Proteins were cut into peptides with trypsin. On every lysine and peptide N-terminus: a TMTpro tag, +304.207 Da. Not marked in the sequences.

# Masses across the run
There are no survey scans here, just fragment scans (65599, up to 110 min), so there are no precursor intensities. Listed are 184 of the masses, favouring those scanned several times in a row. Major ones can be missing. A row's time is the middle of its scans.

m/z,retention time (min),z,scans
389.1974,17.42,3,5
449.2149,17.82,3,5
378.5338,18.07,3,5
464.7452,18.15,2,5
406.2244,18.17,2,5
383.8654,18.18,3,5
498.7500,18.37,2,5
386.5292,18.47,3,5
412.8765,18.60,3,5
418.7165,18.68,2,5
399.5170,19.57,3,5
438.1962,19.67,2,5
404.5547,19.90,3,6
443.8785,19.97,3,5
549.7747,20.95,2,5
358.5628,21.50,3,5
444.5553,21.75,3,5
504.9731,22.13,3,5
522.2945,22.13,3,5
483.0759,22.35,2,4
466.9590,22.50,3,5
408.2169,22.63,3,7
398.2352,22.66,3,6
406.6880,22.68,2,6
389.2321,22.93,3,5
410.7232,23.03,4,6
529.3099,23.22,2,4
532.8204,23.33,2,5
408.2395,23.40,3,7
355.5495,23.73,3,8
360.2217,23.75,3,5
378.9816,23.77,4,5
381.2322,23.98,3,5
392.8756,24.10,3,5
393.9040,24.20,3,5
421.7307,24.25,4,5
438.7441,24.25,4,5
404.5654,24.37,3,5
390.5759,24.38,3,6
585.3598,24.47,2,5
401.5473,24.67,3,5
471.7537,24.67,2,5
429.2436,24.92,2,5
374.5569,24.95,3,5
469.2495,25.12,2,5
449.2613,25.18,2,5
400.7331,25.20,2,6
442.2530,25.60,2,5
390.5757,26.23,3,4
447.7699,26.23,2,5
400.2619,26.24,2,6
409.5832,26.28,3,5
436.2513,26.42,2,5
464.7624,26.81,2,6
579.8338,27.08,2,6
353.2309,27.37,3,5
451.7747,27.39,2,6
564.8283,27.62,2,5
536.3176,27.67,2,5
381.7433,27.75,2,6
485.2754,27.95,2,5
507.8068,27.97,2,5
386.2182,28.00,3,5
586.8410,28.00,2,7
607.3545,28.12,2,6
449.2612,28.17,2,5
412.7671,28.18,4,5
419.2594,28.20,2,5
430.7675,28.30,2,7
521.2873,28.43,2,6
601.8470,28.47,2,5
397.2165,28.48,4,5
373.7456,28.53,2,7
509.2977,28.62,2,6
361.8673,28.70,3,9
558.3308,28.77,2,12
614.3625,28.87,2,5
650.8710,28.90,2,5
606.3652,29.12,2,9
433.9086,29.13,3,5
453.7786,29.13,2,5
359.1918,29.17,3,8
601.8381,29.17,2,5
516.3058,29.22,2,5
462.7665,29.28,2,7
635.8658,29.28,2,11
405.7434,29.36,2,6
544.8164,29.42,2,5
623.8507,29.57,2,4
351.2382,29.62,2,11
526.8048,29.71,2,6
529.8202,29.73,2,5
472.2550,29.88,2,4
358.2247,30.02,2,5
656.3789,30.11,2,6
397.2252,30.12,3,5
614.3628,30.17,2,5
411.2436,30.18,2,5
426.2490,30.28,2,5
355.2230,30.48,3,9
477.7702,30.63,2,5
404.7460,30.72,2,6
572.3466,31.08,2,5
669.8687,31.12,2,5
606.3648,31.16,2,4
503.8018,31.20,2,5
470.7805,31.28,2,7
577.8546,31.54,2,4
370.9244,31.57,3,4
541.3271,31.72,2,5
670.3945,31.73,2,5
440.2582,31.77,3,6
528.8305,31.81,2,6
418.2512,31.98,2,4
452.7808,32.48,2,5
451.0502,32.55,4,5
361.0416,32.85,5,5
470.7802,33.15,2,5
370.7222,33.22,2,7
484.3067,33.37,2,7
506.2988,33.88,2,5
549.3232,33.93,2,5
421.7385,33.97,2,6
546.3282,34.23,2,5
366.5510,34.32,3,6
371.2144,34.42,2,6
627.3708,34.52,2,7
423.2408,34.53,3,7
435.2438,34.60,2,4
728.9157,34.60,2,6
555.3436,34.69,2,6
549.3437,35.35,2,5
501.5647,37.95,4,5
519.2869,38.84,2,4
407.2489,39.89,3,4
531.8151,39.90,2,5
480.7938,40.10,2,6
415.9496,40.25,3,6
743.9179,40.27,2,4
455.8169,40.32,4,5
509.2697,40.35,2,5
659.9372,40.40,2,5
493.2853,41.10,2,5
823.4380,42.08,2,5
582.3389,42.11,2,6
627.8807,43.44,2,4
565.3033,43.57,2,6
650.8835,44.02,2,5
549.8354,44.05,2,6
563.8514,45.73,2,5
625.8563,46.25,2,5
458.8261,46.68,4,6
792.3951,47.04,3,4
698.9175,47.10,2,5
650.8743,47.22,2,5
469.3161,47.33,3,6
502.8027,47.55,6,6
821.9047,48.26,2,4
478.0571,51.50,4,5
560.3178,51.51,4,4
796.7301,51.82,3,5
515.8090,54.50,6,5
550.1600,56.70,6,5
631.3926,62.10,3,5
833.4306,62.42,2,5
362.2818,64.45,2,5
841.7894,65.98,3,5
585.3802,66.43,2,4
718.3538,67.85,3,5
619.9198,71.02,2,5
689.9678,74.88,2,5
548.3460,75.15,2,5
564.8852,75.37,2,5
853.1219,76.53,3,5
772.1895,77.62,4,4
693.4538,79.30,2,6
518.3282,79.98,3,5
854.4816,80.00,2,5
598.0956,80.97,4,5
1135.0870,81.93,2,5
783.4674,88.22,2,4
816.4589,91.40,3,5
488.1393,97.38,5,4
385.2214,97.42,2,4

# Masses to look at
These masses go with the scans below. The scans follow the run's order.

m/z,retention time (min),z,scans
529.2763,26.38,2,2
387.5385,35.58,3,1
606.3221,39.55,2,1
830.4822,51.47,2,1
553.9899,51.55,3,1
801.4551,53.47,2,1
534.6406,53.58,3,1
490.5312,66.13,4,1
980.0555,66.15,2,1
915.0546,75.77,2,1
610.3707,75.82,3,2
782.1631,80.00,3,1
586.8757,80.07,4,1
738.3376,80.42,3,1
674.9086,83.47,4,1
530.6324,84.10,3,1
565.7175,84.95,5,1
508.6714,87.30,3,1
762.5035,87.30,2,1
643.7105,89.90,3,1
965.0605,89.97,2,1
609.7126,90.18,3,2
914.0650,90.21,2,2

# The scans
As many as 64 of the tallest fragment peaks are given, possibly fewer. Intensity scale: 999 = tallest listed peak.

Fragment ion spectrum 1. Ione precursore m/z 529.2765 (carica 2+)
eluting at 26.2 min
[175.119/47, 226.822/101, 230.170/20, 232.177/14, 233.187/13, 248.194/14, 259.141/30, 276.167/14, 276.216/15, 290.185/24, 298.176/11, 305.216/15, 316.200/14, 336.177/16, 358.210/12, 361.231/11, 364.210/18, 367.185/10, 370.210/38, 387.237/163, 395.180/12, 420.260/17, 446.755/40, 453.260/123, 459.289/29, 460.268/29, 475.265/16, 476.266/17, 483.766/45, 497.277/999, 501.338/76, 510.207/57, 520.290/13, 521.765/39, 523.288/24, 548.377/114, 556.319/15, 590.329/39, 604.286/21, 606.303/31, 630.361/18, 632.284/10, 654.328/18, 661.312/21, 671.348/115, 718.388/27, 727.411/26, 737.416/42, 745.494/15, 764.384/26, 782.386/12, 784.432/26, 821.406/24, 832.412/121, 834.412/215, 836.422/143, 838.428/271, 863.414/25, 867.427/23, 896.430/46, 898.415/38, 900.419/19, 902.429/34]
Best hit: M[Oxidation]MAASAR
Match probability: 0.85
Other candidates: MM[Oxidation]AASAR, 0.05
The fragments leave the site open.
Peak labels for the first candidate:
| m/z | ion |
|---|---|
| 175.119 | y1 |
| 305.216 | whole tag |
| 475.265 | y5 |
| 497.277 | prec-64^2 |
| 590.329 | b3-64 |
| 606.303 | y6 |
| 654.328 | b3 |

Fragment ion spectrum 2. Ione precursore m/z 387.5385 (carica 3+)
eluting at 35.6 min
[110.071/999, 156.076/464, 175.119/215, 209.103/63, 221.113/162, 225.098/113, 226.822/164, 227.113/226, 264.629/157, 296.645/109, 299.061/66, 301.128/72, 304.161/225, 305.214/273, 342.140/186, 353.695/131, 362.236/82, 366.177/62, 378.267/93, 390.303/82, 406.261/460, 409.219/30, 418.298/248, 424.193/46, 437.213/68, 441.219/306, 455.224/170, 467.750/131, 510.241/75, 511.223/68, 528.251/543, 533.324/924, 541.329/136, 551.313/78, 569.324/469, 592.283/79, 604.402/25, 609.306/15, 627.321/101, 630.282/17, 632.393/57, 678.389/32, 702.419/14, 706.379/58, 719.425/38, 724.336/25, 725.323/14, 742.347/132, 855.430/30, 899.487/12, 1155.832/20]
Best hit: TYHIDAH
Match probability: 0.99
Peak labels:
| m/z | ion |
|---|---|
| 110.071 | imm(H) |
| 156.076 | y1 |
| 209.103 | y2-18 |
| 227.113 | y2 |
| 296.645 | y5^2 |
| 301.128 | int YH |
| 305.214 | whole tag |
| 342.140 | y3 |
| 353.695 | b3^2 |
| 366.177 | int HID |
| 378.267 | a1 |
| 406.261 | b1 |
| 437.213 | y4-18 |
| 455.224 | y4 |
| 467.750 | b5^2 |
| 541.329 | a2 |
| 551.313 | b2-18 |
| 569.324 | b2 |
| 592.283 | y5 |
| 678.389 | a3 |
| 706.379 | b3 |

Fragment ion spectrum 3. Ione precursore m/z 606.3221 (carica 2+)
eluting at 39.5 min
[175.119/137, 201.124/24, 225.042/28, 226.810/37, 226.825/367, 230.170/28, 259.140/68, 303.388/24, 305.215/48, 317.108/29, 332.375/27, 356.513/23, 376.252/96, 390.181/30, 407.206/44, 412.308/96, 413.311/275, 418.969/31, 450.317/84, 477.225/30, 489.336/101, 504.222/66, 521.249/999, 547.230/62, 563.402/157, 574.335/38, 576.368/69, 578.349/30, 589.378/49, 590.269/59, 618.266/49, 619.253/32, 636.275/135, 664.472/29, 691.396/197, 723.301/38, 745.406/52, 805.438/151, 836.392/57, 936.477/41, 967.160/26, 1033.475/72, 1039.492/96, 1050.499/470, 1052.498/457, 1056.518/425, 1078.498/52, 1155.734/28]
Best hit: ALSN[Deamidated]NMTR
Match probability: 0.99
Peak labels:
| m/z | ion |
|---|---|
| 175.119 | y1 |
| 201.124 | int LS |
| 259.140 | y2-17 |
| 305.215 | whole tag |
| 317.108 | int SN[Deamidated]N |
| 376.252 | b1 |
| 390.181 | y3-17 |
| 407.206 | y3 |
| 489.336 | b2 |
| 504.222 | y4-17 |
| 521.249 | y4 |
| 576.368 | b3 |
| 618.266 | y5-18 |
| 619.253 | y5-17 |
| 636.275 | y5 |
| 691.396 | b4 |
| 723.301 | y6 |
| 805.438 | b5 |
| 836.392 | y7 |
| 936.477 | b6 |

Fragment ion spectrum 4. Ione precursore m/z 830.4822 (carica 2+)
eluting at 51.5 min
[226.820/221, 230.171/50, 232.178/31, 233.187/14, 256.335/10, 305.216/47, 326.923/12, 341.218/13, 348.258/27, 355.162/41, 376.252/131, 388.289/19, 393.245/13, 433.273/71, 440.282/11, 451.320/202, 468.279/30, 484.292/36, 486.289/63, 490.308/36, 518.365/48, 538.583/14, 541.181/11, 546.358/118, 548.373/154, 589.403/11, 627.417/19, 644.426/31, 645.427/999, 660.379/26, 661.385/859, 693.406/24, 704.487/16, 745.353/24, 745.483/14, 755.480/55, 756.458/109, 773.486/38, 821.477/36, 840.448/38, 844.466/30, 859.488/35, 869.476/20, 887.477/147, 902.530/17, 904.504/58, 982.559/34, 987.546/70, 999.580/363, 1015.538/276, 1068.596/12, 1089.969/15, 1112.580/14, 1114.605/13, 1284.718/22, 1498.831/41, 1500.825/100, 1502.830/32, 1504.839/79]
Best hit: AGLDPEQPPK
Match probability: 0.99
Peak labels:
| m/z | ion |
|---|---|
| 305.216 | whole tag |
| 348.258 | a1 |
| 355.162 | int PEQ |
| 376.252 | b1 |
| 433.273 | b2 |
| 451.320 | y1 |
| 518.365 | a3 |
| 546.358 | b3 |
| 548.373 | y2 |
| 627.417 | y3-18 |
| 645.427 | y3 |
| 661.385 | b4 |
| 756.458 | y4-17 |
| 773.486 | y4 |
| 821.477 | prec-18^2 |
| 859.488 | a6 |
| 869.476 | b6-18 |
| 887.477 | b6 |
| 902.530 | y5 |
| 982.559 | y6-17 |
| 987.546 | a7 |
| 999.580 | y6 |
| 1015.538 | b7 |
| 1114.605 | y7 |
| 1284.718 | y9 |

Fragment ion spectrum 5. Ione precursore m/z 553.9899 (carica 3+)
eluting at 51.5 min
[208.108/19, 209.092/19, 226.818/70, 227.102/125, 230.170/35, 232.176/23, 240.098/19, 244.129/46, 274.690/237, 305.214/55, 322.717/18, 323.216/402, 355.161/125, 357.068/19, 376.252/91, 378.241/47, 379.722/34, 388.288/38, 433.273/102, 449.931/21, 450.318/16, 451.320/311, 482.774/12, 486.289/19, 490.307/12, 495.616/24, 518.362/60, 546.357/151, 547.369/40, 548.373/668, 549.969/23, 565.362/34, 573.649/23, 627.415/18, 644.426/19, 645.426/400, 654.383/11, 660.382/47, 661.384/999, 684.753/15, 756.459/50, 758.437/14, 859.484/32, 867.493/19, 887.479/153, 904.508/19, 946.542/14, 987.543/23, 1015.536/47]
Same neutral mass as scan 4, in a different charge state and at about the same time. Recurring here: scan 4's b2, b3, b4, b6, b7, y1, y2 and y3.
Best hit: AGLDPEQPPK
Match probability: 0.99
Peak labels:
| m/z | ion |
|---|---|
| 209.092 | int PE-18 |
| 227.102 | int PE |
| 274.690 | y2^2 |
| 305.214 | whole tag |
| 323.216 | y3^2 |
| 355.161 | int PEQ |
| 376.252 | b1 |
| 433.273 | b2 |
| 451.320 | y1 |
| 518.362 | a3 |
| 546.357 | b3 |
| 548.373 | y2 |
| 627.415 | y3-18 |
| 645.426 | y3 |
| 661.384 | b4 |
| 756.459 | y4-17 |
| 758.437 | b5 |
| 859.484 | a6 |
| 887.479 | b6 |
| 987.543 | a7 |
| 1015.536 | b7 |

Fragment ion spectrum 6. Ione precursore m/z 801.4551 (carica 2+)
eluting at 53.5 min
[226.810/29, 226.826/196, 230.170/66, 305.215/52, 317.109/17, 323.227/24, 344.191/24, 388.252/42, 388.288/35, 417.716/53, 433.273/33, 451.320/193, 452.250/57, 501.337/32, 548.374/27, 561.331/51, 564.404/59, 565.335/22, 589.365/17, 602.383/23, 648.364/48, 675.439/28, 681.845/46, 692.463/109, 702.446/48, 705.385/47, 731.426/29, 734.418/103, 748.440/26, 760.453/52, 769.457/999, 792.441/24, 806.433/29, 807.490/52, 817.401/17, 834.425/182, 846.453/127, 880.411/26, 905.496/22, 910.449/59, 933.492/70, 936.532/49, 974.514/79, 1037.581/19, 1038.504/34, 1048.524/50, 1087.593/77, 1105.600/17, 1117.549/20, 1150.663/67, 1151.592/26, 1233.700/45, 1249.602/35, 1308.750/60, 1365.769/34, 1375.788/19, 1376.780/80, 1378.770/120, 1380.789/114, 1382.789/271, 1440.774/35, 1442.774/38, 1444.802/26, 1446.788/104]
Best hit: M[Oxidation]LTEDQIK
Match probability: 0.99
Peak labels:
| m/z | ion |
|---|---|
| 305.215 | whole tag |
| 451.320 | y1 |
| 452.250 | b1 |
| 501.337 | b2-64 |
| 564.404 | y2 |
| 565.335 | b2 |
| 602.383 | b3-64 |
| 675.439 | y3-17 |
| 692.463 | y3 |
| 731.426 | b4-64 |
| 769.457 | prec-64^2 |
| 807.490 | y4 |
| 846.453 | b5-64 |
| 910.449 | b5 |
| 936.532 | y5 |
| 974.514 | b6-64 |
| 1037.581 | y6 |
| 1038.504 | b6 |
| 1087.593 | b7-64 |
| 1150.663 | y7 |
| 1151.592 | b7 |

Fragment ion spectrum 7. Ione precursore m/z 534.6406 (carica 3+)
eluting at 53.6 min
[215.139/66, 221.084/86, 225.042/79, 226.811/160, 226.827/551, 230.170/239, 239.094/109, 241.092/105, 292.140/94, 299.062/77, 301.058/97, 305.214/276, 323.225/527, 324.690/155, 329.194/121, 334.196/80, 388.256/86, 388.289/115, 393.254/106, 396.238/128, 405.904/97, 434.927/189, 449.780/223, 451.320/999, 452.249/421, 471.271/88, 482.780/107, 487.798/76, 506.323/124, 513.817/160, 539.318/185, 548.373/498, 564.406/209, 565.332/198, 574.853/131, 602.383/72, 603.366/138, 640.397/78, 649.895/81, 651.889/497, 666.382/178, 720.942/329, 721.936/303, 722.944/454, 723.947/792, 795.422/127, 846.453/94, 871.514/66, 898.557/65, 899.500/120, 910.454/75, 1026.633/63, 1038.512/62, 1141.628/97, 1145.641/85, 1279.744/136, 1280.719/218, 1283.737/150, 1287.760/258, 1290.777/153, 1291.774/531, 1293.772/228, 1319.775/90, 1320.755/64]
Same neutral mass as scan 6, in a different charge state and at about the same time. Recurring here: that scan's b1, b2, b5, b6, y1 and y2.
Best hit: M[Oxidation]LTEDQIK
Match probability: 0.99
Peak labels:
| m/z | ion |
|---|---|
| 305.214 | whole tag |
| 451.320 | y1 |
| 452.249 | b1 |
| 564.406 | y2 |
| 565.332 | b2 |
| 602.383 | b3-64 |
| 666.382 | b3 |
| 795.422 | b4 |
| 846.453 | b5-64 |
| 910.454 | b5 |
| 1038.512 | b6 |

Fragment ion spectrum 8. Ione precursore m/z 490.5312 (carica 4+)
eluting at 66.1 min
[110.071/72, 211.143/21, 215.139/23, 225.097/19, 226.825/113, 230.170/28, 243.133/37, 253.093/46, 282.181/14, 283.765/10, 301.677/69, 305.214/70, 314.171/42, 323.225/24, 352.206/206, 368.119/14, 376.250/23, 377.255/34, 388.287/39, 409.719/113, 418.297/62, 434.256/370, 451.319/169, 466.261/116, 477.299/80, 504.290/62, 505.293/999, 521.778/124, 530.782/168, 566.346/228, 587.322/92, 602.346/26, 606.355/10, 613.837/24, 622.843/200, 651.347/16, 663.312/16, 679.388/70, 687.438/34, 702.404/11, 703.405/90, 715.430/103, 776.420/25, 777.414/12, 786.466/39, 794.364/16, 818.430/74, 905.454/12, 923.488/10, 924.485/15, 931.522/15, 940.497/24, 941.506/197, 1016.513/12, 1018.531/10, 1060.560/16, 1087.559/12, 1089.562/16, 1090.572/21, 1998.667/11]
Best hit: EAPLAIELDHDK
Match probability: 0.99
Peak labels:
| m/z | ion |
|---|---|
| 110.071 | imm(H) |
| 211.143 | int PL |
| 215.139 | int IE-28 |
| 225.097 | int DH-28 |
| 243.133 | int IE |
| 253.093 | int DH |
| 282.181 | int APL |
| 305.214 | whole tag |
| 314.171 | int AIE |
| 352.206 | y3^2 |
| 368.119 | int DHD |
| 409.719 | y4^2 |
| 434.256 | b1 |
| 451.319 | y1 |
| 466.261 | y5^2 |
| 477.299 | a2 |
| 505.293 | b2 |
| 521.778 | y6-18^2 |
| 530.782 | y6^2 |
| 566.346 | y2 |
| 587.322 | y7^2 |
| 602.346 | b3 |
| 613.837 | y8-18^2 |
| 622.843 | y8^2 |
| 679.388 | y9^2 |
| 687.438 | a4 |
| 703.405 | y3 |
| 715.430 | b4 |
| 786.466 | b5 |
| 818.430 | y4 |
| 931.522 | y5 |
| 1060.560 | y6 |

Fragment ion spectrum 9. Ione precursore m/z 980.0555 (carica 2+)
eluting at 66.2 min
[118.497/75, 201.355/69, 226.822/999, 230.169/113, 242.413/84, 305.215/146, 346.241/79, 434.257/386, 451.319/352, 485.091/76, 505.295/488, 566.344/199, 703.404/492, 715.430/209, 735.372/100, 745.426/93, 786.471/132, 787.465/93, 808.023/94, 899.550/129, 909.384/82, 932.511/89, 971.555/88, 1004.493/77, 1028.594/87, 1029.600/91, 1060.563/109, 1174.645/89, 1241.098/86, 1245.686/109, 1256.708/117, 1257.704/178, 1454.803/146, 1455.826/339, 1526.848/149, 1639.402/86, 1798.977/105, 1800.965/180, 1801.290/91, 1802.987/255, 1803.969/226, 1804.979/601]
Same neutral mass as scan 8, at another charge and at about the same time. Recurring here: that scan's b1, b2, b4, b5, y1, y2, y3 and y6.
Best hit: EAPLAIELDHDK
Match probability: 0.99
Peak labels:
| m/z | ion |
|---|---|
| 305.215 | whole tag |
| 434.257 | b1 |
| 451.319 | y1 |
| 505.295 | b2 |
| 566.344 | y2 |
| 703.404 | y3 |
| 715.430 | b4 |
| 786.471 | b5 |
| 899.550 | b6 |
| 971.555 | prec-17^2 |
| 1028.594 | b7 |
| 1029.600 | b7+i |
| 1060.563 | y6 |
| 1256.708 | b9 |
| 1257.704 | b9+i |
| 1454.803 | y10 |

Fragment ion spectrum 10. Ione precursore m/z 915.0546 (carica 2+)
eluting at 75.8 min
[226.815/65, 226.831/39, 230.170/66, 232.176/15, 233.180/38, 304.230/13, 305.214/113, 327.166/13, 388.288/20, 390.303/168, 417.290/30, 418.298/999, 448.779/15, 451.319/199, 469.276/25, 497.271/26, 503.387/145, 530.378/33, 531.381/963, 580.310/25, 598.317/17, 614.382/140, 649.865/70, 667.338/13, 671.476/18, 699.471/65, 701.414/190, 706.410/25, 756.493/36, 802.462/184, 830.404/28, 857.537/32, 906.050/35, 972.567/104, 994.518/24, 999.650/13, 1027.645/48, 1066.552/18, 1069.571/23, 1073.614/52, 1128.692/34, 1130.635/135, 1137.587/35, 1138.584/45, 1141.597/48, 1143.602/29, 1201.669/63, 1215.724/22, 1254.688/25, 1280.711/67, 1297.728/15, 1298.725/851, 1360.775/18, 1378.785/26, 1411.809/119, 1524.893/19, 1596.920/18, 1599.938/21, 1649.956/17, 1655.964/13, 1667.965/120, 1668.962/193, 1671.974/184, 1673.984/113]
Best hit: LIPAGTGLTSYK
Match probability: 0.99
Peak labels:
| m/z | ion |
|---|---|
| 305.214 | whole tag |
| 327.166 | int PAGT |
| 390.303 | a1 |
| 418.298 | b1 |
| 451.319 | y1 |
| 497.271 | int PAGTGL |
| 503.387 | a2 |
| 531.381 | b2 |
| 614.382 | y2 |
| 649.865 | y10^2 |
| 671.476 | a4 |
| 699.471 | b4 |
| 701.414 | y3 |
| 706.410 | y11^2 |
| 756.493 | b5 |
| 802.462 | y4 |
| 857.537 | b6 |
| 906.050 | prec-18^2 |
| 972.567 | y6 |
| 999.650 | a8 |
| 1027.645 | b8 |
| 1073.614 | y7 |
| 1128.692 | b9 |
| 1130.635 | y8 |
| 1201.669 | y9 |
| 1215.724 | b10 |
| 1280.711 | y10-18 |
| 1298.725 | y10 |
| 1360.775 | b11-18 |
| 1378.785 | b11 |
| 1411.809 | y11 |

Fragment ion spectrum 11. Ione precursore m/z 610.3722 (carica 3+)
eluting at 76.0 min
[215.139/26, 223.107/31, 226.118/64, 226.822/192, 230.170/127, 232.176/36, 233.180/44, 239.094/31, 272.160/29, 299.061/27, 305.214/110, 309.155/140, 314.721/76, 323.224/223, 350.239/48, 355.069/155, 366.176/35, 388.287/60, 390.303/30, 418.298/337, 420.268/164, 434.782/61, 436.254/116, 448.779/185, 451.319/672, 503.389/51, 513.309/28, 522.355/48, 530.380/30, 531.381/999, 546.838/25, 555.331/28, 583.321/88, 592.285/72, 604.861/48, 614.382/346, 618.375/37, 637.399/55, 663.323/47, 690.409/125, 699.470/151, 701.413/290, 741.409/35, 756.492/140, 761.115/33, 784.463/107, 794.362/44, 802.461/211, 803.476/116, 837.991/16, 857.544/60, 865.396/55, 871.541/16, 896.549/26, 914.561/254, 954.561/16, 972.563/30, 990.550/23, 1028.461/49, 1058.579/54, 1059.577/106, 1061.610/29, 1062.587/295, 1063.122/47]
The same neutral mass as scan 10, in a different charge state and at about the same time. Recurring here: that scan's b4, b5, b6, y1, y2, y3, y4 and y6.
Best hit: LIPAGTGLTSYK
Match probability: 0.99
Peak labels:
| m/z | ion |
|---|---|
| 215.139 | int LT |
| 226.118 | int PAG |
| 272.160 | int TGL |
| 305.214 | whole tag |
| 390.303 | a1 |
| 418.298 | b1 |
| 451.319 | y1 |
| 503.389 | a2 |
| 531.381 | b2 |
| 614.382 | y2 |
| 699.470 | b4 |
| 701.413 | y3 |
| 756.492 | b5 |
| 802.461 | y4 |
| 857.544 | b6 |
| 896.549 | b7-18 |
| 914.561 | b7 |
| 954.561 | y6-18 |
| 972.563 | y6 |

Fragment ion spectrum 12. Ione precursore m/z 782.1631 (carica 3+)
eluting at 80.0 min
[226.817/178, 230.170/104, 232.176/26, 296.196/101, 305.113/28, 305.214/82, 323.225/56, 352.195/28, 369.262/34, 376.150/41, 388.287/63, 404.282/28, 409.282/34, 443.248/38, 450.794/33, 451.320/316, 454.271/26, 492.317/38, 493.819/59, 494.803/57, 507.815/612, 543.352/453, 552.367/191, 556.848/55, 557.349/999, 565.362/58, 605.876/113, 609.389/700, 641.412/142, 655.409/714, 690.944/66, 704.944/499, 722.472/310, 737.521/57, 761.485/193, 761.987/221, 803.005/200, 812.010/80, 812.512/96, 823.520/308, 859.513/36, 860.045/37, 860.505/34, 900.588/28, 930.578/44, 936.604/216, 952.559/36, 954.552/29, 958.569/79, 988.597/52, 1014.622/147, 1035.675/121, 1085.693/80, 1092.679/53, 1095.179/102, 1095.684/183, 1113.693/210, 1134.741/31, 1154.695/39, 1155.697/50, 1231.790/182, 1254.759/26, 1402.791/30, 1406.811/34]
Best hit: KYNVPVVLTLGTK
Match probability: 0.99
Peak labels:
| m/z | ion |
|---|---|
| 296.196 | y3-18^2 |
| 305.214 | whole tag |
| 369.262 | b1^2 |
| 409.282 | int PVVL |
| 450.794 | b2^2 |
| 451.320 | y1 |
| 507.815 | b3^2 |
| 552.367 | y2 |
| 557.349 | b4^2 |
| 605.876 | b5^2 |
| 609.389 | y3 |
| 655.409 | b6^2 |
| 704.944 | b7^2 |
| 722.472 | y4 |
| 737.521 | b1 |
| 761.485 | b8^2 |
| 761.987 | b8^2+i |
| 803.005 | b9-18^2 |
| 812.010 | b9^2 |
| 812.512 | b9^2+i |
| 823.520 | y5 |
| 860.045 | b10-17^2 |
| 900.588 | b2 |
| 936.604 | y6 |
| 1014.622 | b3 |
| 1035.675 | y7 |
| 1085.693 | a4 |
| 1095.684 | b4-18 |
| 1113.693 | b4 |
| 1134.741 | y8 |
| 1231.790 | y9 |

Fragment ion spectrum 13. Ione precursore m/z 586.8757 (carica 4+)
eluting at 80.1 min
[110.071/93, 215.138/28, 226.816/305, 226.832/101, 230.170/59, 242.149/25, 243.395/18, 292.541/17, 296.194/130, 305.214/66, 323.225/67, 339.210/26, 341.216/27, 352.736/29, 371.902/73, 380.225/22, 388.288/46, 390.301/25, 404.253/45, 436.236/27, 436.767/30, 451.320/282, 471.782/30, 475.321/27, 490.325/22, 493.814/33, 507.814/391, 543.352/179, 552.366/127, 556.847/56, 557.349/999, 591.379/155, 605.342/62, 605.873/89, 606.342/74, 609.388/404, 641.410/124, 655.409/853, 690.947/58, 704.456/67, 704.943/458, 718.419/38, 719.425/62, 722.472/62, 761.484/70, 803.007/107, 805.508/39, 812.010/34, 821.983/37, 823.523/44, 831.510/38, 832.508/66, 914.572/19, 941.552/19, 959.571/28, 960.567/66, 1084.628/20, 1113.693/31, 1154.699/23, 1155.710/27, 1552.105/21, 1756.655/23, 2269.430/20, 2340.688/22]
The same neutral mass as scan 12, at another charge and at about the same time. Recurring here: scan 12's b7^2, b8^2, b9^2, y1, y2, y3, y4 and y5.
Best hit: KYNVPVVLTLGTK
Match probability: 0.99
Peak labels:
| m/z | ion |
|---|---|
| 215.138 | int LT |
| 296.194 | y3-18^2 |
| 305.214 | whole tag |
| 352.736 | y4-18^2 |
| 451.320 | y1 |
| 507.814 | b3^2 |
| 552.366 | y2 |
| 557.349 | b4^2 |
| 591.379 | y3-18 |
| 605.873 | b5^2 |
| 609.388 | y3 |
| 655.409 | b6^2 |
| 704.456 | y4-18 |
| 704.943 | b7^2 |
| 722.472 | y4 |
| 761.484 | b8^2 |
| 803.007 | b9-18^2 |
| 805.508 | y5-18 |
| 812.010 | b9^2 |
| 823.523 | y5 |
| 1113.693 | b4 |

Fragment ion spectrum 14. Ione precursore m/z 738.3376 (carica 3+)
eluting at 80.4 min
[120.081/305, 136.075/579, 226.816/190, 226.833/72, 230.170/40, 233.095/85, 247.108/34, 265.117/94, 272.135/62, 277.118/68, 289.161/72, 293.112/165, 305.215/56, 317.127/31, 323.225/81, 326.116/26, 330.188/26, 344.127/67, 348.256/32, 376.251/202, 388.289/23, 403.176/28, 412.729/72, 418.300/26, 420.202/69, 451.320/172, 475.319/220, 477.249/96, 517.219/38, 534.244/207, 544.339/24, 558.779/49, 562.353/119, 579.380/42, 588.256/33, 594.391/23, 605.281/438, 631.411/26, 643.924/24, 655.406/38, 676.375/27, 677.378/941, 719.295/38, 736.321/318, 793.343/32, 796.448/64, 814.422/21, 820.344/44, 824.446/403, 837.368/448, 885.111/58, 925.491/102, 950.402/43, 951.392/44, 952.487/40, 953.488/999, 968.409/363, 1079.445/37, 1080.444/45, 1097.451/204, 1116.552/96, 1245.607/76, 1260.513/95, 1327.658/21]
Best hit: AVSDFEYEMTMANMNR
Match probability: 0.99
Peak labels:
| m/z | ion |
|---|---|
| 120.081 | imm(F) |
| 136.075 | imm(Y) |
| 233.095 | int MT |
| 265.117 | int EY-28 |
| 272.135 | y2-17 |
| 277.118 | int FE |
| 289.161 | y2 |
| 293.112 | int EY |
| 305.215 | whole tag |
| 317.127 | int MAN |
| 348.256 | a1 |
| 376.251 | b1 |
| 403.176 | y3-17 |
| 420.202 | y3 |
| 475.319 | b2 |
| 517.219 | y4-17 |
| 534.244 | y4 |
| 544.339 | b3-18 |
| 562.353 | b3 |
| 588.256 | y5-17 |
| 605.281 | y5 |
| 677.378 | b4 |
| 719.295 | y6-17 |
| 736.321 | y6 |
| 796.448 | a5 |
| 820.344 | y7-17 |
| 824.446 | b5 |
| 837.368 | y7 |
| 925.491 | a6 |
| 950.402 | y8-18 |
| 953.488 | b6 |
| 968.409 | y8 |
| 1079.445 | y9-18 |
| 1080.444 | y9-18+i |
| 1097.451 | y9 |
| 1116.552 | b7 |
| 1260.513 | y10 |

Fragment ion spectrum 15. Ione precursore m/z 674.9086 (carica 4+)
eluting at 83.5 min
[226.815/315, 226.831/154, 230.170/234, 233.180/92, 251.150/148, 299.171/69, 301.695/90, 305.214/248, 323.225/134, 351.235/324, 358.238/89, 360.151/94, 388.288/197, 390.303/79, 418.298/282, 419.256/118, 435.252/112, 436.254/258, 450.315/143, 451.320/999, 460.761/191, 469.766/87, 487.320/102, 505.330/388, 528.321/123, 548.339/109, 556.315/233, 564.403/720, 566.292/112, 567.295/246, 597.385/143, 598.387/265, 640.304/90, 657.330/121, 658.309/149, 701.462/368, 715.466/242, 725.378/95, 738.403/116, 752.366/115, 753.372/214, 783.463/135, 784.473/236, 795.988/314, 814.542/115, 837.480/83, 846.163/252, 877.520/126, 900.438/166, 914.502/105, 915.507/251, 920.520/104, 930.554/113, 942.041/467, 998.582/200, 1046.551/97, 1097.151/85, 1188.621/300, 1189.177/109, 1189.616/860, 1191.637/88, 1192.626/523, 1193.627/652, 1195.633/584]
Best hit: LSPLSQLKDYEIHLK
Match probability: 0.99
Peak labels:
| m/z | ion |
|---|---|
| 305.214 | whole tag |
| 351.235 | y3^2 |
| 390.303 | a1 |
| 418.298 | b1 |
| 451.320 | y1 |
| 487.320 | b2-18 |
| 505.330 | b2 |
| 564.403 | y2 |
| 701.462 | y3 |
| 715.466 | b4 |
| 795.988 | b9^2 |
| 814.542 | y4 |
| 877.520 | b10^2 |
| 930.554 | b6 |
| 942.041 | b11^2 |
| 998.582 | b12^2 |

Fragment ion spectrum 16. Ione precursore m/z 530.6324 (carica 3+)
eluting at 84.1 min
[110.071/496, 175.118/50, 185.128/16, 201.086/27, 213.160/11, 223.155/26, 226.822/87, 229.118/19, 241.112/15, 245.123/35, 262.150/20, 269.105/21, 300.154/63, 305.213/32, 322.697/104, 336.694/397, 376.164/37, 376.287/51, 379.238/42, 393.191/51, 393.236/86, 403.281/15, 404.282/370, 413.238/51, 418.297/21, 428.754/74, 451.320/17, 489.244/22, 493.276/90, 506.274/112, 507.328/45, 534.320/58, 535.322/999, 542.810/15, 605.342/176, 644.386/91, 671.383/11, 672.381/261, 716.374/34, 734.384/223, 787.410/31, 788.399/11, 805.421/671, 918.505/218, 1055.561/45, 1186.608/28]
Best hit: VMHIAEVLMSR
Match probability: 0.99
Peak labels:
| m/z | ion |
|---|---|
| 110.071 | imm(H) |
| 175.118 | y1 |
| 185.128 | int IA |
| 201.086 | int AE |
| 213.160 | int VL |
| 229.118 | int EV |
| 241.112 | int MH-28 |
| 245.123 | y2-17 |
| 262.150 | y2 |
| 269.105 | int MH |
| 300.154 | int AEV |
| 305.213 | whole tag |
| 336.694 | b3^2 |
| 376.164 | y3-17 |
| 376.287 | a1 |
| 393.191 | y3 |
| 393.236 | b4^2 |
| 404.282 | b1 |
| 413.238 | int IAEV |
| 428.754 | b5^2 |
| 489.244 | y4-17 |
| 493.276 | b6^2 |
| 506.274 | y4 |
| 507.328 | a2 |
| 535.322 | b2 |
| 542.810 | b7^2 |
| 605.342 | y5 |
| 644.386 | a3 |
| 672.381 | b3 |
| 716.374 | y6-18 |
| 734.384 | y6 |
| 787.410 | y7-18 |
| 788.399 | y7-17 |
| 805.421 | y7 |
| 918.505 | y8 |
| 1055.561 | y9 |
| 1186.608 | y10 |

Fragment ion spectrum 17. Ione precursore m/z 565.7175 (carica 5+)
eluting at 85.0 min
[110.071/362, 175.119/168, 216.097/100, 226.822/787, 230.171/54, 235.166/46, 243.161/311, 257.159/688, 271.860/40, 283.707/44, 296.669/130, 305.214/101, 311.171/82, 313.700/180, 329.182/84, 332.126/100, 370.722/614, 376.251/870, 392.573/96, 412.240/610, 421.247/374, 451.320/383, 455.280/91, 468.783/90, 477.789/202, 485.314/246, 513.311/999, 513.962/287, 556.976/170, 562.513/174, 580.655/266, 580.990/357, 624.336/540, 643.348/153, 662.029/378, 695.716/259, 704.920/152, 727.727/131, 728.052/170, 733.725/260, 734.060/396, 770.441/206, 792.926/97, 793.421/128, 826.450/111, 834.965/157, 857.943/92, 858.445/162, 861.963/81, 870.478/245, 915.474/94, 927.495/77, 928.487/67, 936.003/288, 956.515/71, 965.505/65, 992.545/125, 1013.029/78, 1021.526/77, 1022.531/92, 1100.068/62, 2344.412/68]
Best hit: AHLNTLMAEMAALKENFRR
Match probability: 0.99
Peak labels:
| m/z | ion |
|---|---|
| 110.071 | imm(H) |
| 175.119 | y1 |
| 216.097 | int NT |
| 257.159 | b2^2 |
| 296.669 | y4^2 |
| 305.214 | whole tag |
| 311.171 | int LNT-18 |
| 313.700 | b3^2 |
| 329.182 | int LNT |
| 332.126 | int MAE |
| 370.722 | b4^2 |
| 376.251 | b1 |
| 412.240 | b5-18^2 |
| 421.247 | b5^2 |
| 468.783 | b6-18^2 |
| 477.789 | b6^2 |
| 485.314 | a2 |
| 513.311 | b2 |
| 513.962 | y10^3 |
| 556.976 | y11^3 |
| 580.655 | y12^3 |
| 580.990 | y12^3+i |
| 624.336 | y13^3 |
| 643.348 | b9^2 |
| 662.029 | y14^3 |
| 695.716 | y15^3 |
| 704.920 | y9^2 |
| 733.725 | y16^3 |
| 734.060 | y16^3+i |
| 770.441 | y10^2 |
| 826.450 | y11-17^2 |
| 834.965 | y11^2 |
| 861.963 | y12-17^2 |
| 870.478 | y12^2 |
| 927.495 | y13-17^2 |
| 936.003 | y13^2 |
| 992.545 | y14^2 |

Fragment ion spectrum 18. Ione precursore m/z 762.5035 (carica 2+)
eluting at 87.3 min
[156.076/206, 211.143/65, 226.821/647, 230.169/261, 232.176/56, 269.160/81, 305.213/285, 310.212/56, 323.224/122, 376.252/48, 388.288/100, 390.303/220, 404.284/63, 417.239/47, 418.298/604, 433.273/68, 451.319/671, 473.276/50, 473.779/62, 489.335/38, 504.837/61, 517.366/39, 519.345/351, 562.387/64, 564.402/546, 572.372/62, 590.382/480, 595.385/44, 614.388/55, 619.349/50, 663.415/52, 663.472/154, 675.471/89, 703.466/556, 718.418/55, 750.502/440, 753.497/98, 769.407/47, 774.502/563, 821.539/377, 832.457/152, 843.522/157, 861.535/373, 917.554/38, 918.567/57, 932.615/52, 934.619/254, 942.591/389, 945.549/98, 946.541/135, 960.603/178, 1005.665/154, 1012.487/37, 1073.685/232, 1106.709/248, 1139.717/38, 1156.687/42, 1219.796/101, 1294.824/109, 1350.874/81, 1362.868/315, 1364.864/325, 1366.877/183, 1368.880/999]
Best hit: LTALASVLK
Match probability: 0.99
Peak labels:
| m/z | ion |
|---|---|
| 305.213 | whole tag |
| 390.303 | a1 |
| 418.298 | b1 |
| 451.319 | y1 |
| 519.345 | b2 |
| 562.387 | a3 |
| 564.402 | y2 |
| 572.372 | b3-18 |
| 590.382 | b3 |
| 663.472 | y3 |
| 675.471 | a4 |
| 703.466 | b4 |
| 750.502 | y4 |
| 753.497 | prec-18^2 |
| 774.502 | b5 |
| 821.539 | y5 |
| 843.522 | b6-18 |
| 861.535 | b6 |
| 934.619 | y6 |
| 942.591 | b7-18 |
| 960.603 | b7 |
| 1005.665 | y7 |
| 1073.685 | b8 |
| 1106.709 | y8 |

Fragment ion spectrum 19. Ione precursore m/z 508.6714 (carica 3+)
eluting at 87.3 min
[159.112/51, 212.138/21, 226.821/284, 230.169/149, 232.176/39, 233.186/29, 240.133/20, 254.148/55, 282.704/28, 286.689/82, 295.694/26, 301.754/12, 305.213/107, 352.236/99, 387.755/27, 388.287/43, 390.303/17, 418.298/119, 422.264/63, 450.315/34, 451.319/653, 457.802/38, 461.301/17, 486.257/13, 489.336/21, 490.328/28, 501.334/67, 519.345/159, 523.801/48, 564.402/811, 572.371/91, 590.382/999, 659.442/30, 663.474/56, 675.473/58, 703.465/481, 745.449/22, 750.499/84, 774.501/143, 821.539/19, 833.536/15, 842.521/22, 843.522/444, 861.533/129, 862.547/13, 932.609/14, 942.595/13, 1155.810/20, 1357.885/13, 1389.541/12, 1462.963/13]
The same neutral mass as scan 18, in a different charge state and at about the same time. The peaks in common include that scan's b4, b5, b6, y1, y2, y3, y4 and y5.
Best hit: LTALASVLK
Match probability: 0.99
Peak labels:
| m/z | ion |
|---|---|
| 282.704 | y2^2 |
| 305.213 | whole tag |
| 390.303 | a1 |
| 418.298 | b1 |
| 451.319 | y1 |
| 501.334 | b2-18 |
| 519.345 | b2 |
| 564.402 | y2 |
| 572.371 | b3-18 |
| 590.382 | b3 |
| 663.474 | y3 |
| 675.473 | a4 |
| 703.465 | b4 |
| 750.499 | y4 |
| 774.501 | b5 |
| 821.539 | y5 |
| 833.536 | a6 |
| 843.522 | b6-18 |
| 861.533 | b6 |
| 942.595 | b7-18 |

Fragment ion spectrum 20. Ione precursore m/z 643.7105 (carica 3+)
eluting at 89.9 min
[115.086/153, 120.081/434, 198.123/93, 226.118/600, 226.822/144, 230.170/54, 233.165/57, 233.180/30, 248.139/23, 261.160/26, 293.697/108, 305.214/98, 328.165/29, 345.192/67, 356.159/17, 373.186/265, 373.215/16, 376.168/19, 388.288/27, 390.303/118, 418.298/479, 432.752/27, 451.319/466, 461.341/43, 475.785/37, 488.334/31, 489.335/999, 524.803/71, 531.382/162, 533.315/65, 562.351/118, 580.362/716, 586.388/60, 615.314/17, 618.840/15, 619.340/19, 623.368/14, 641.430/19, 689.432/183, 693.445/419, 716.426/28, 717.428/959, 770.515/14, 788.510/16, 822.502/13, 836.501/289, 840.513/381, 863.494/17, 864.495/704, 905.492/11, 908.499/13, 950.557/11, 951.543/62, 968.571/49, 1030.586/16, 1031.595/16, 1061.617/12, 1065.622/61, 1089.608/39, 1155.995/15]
Best hit: LAPMFPQFLEK
Match probability: 0.99
Peak labels:
| m/z | ion |
|---|---|
| 120.081 | imm(F) |
| 198.123 | int PQ-28 |
| 226.118 | int PQ |
| 233.165 | int FL-28 |
| 261.160 | int FL |
| 305.214 | whole tag |
| 373.186 | int FPQ |
| 376.168 | int PMF |
| 390.303 | a1 |
| 418.298 | b1 |
| 451.319 | y1 |
| 461.341 | a2 |
| 475.785 | y5-18^2 |
| 489.335 | b2 |
| 524.803 | y6-17^2 |
| 533.315 | y6^2 |
| 562.351 | y2-18 |
| 580.362 | y2 |
| 586.388 | b3 |
| 615.314 | int PQFLE |
| 689.432 | a4 |
| 693.445 | y3 |
| 717.428 | b4 |
| 822.502 | y4-18 |
| 836.501 | a5 |
| 840.513 | y4 |
| 864.495 | b5 |
| 950.557 | y5-18 |
| 951.543 | y5-17 |
| 968.571 | y5 |
| 1061.617 | a7 |
| 1065.622 | y6 |
| 1089.608 | b7 |

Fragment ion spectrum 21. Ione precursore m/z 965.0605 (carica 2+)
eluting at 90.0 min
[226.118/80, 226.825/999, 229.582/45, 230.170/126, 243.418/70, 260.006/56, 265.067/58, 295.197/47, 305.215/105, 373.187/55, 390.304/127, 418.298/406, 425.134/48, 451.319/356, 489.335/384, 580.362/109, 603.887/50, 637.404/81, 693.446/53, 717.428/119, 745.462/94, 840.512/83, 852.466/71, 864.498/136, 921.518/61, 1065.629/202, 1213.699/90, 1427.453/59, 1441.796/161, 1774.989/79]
Same neutral mass as scan 20, at another charge and at about the same time. Recurring here: scan 20's b2, b4, b5, y1, y2, y3, y4 and y6.
Best hit: LAPMFPQFLEK
Match probability: 0.99
Peak labels:
| m/z | ion |
|---|---|
| 226.118 | int PQ |
| 305.215 | whole tag |
| 373.187 | int FPQ |
| 390.304 | a1 |
| 418.298 | b1 |
| 451.319 | y1 |
| 489.335 | b2 |
| 580.362 | y2 |
| 693.446 | y3 |
| 717.428 | b4 |
| 840.512 | y4 |
| 864.498 | b5 |
| 1065.629 | y6 |

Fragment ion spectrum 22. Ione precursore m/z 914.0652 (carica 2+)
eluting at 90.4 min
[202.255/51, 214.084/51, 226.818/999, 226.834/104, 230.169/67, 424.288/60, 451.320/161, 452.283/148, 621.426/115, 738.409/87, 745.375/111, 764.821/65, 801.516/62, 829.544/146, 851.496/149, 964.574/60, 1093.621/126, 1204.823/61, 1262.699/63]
Best hit: FANTLLELGIK
Match probability: 0.99
Peak labels:
| m/z | ion |
|---|---|
| 424.288 | a1 |
| 451.320 | y1 |
| 452.283 | b1 |
| 621.426 | y3 |
| 738.409 | b4 |
| 851.496 | b5 |
| 964.574 | b6 |
| 1093.621 | b7 |

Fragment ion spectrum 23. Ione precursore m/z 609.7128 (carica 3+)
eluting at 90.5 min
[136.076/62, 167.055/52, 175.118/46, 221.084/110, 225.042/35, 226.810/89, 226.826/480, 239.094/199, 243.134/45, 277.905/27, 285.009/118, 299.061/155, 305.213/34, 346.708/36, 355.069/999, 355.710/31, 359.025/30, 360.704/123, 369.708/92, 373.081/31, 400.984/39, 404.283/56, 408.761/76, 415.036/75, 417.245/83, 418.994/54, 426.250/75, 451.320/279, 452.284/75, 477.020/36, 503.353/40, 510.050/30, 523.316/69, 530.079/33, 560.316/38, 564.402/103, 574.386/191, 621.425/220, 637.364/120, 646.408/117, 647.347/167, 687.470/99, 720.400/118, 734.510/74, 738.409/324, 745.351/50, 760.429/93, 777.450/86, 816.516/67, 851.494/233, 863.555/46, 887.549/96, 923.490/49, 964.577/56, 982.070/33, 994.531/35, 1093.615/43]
The same neutral mass as scan 22, in a different charge state and at about the same time. The peaks in common include scan 22's b1, b4, b5, b6, b7, y1 and y3.
Best hit: FANTLLELGIK
Match probability: 0.99
Peak labels:
| m/z | ion |
|---|---|
| 305.213 | whole tag |
| 451.320 | y1 |
| 452.284 | b1 |
| 523.316 | b2 |
| 564.402 | y2 |
| 621.425 | y3 |
| 637.364 | b3 |
| 720.400 | b4-18 |
| 734.510 | y4 |
| 738.409 | b4 |
| 851.494 | b5 |
| 863.555 | y5 |
| 964.577 | b6 |
| 1093.615 | b7 |

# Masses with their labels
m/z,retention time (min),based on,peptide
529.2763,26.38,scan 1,M[Oxidation]MAASAR (site uncertain)
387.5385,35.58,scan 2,TYHIDAH
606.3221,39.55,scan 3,ALSN[Deamidated]NMTR
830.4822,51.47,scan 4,AGLDPEQPPK
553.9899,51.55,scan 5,AGLDPEQPPK
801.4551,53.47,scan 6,M[Oxidation]LTEDQIK
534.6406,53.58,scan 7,M[Oxidation]LTEDQIK
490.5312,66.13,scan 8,EAPLAIELDHDK
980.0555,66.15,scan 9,EAPLAIELDHDK
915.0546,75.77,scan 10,LIPAGTGLTSYK
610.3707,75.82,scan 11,LIPAGTGLTSYK
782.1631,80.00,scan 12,KYNVPVVLTLGTK
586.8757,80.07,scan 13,KYNVPVVLTLGTK
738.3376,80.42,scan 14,AVSDFEYEMTMANMNR
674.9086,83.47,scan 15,LSPLSQLKDYEIHLK
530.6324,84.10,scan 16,VMHIAEVLMSR
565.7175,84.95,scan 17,AHLNTLMAEMAALKENFRR
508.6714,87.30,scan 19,LTALASVLK
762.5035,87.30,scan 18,LTALASVLK
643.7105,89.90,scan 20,LAPMFPQFLEK
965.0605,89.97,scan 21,LAPMFPQFLEK
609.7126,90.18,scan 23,FANTLLELGIK
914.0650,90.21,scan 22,FANTLLELGIK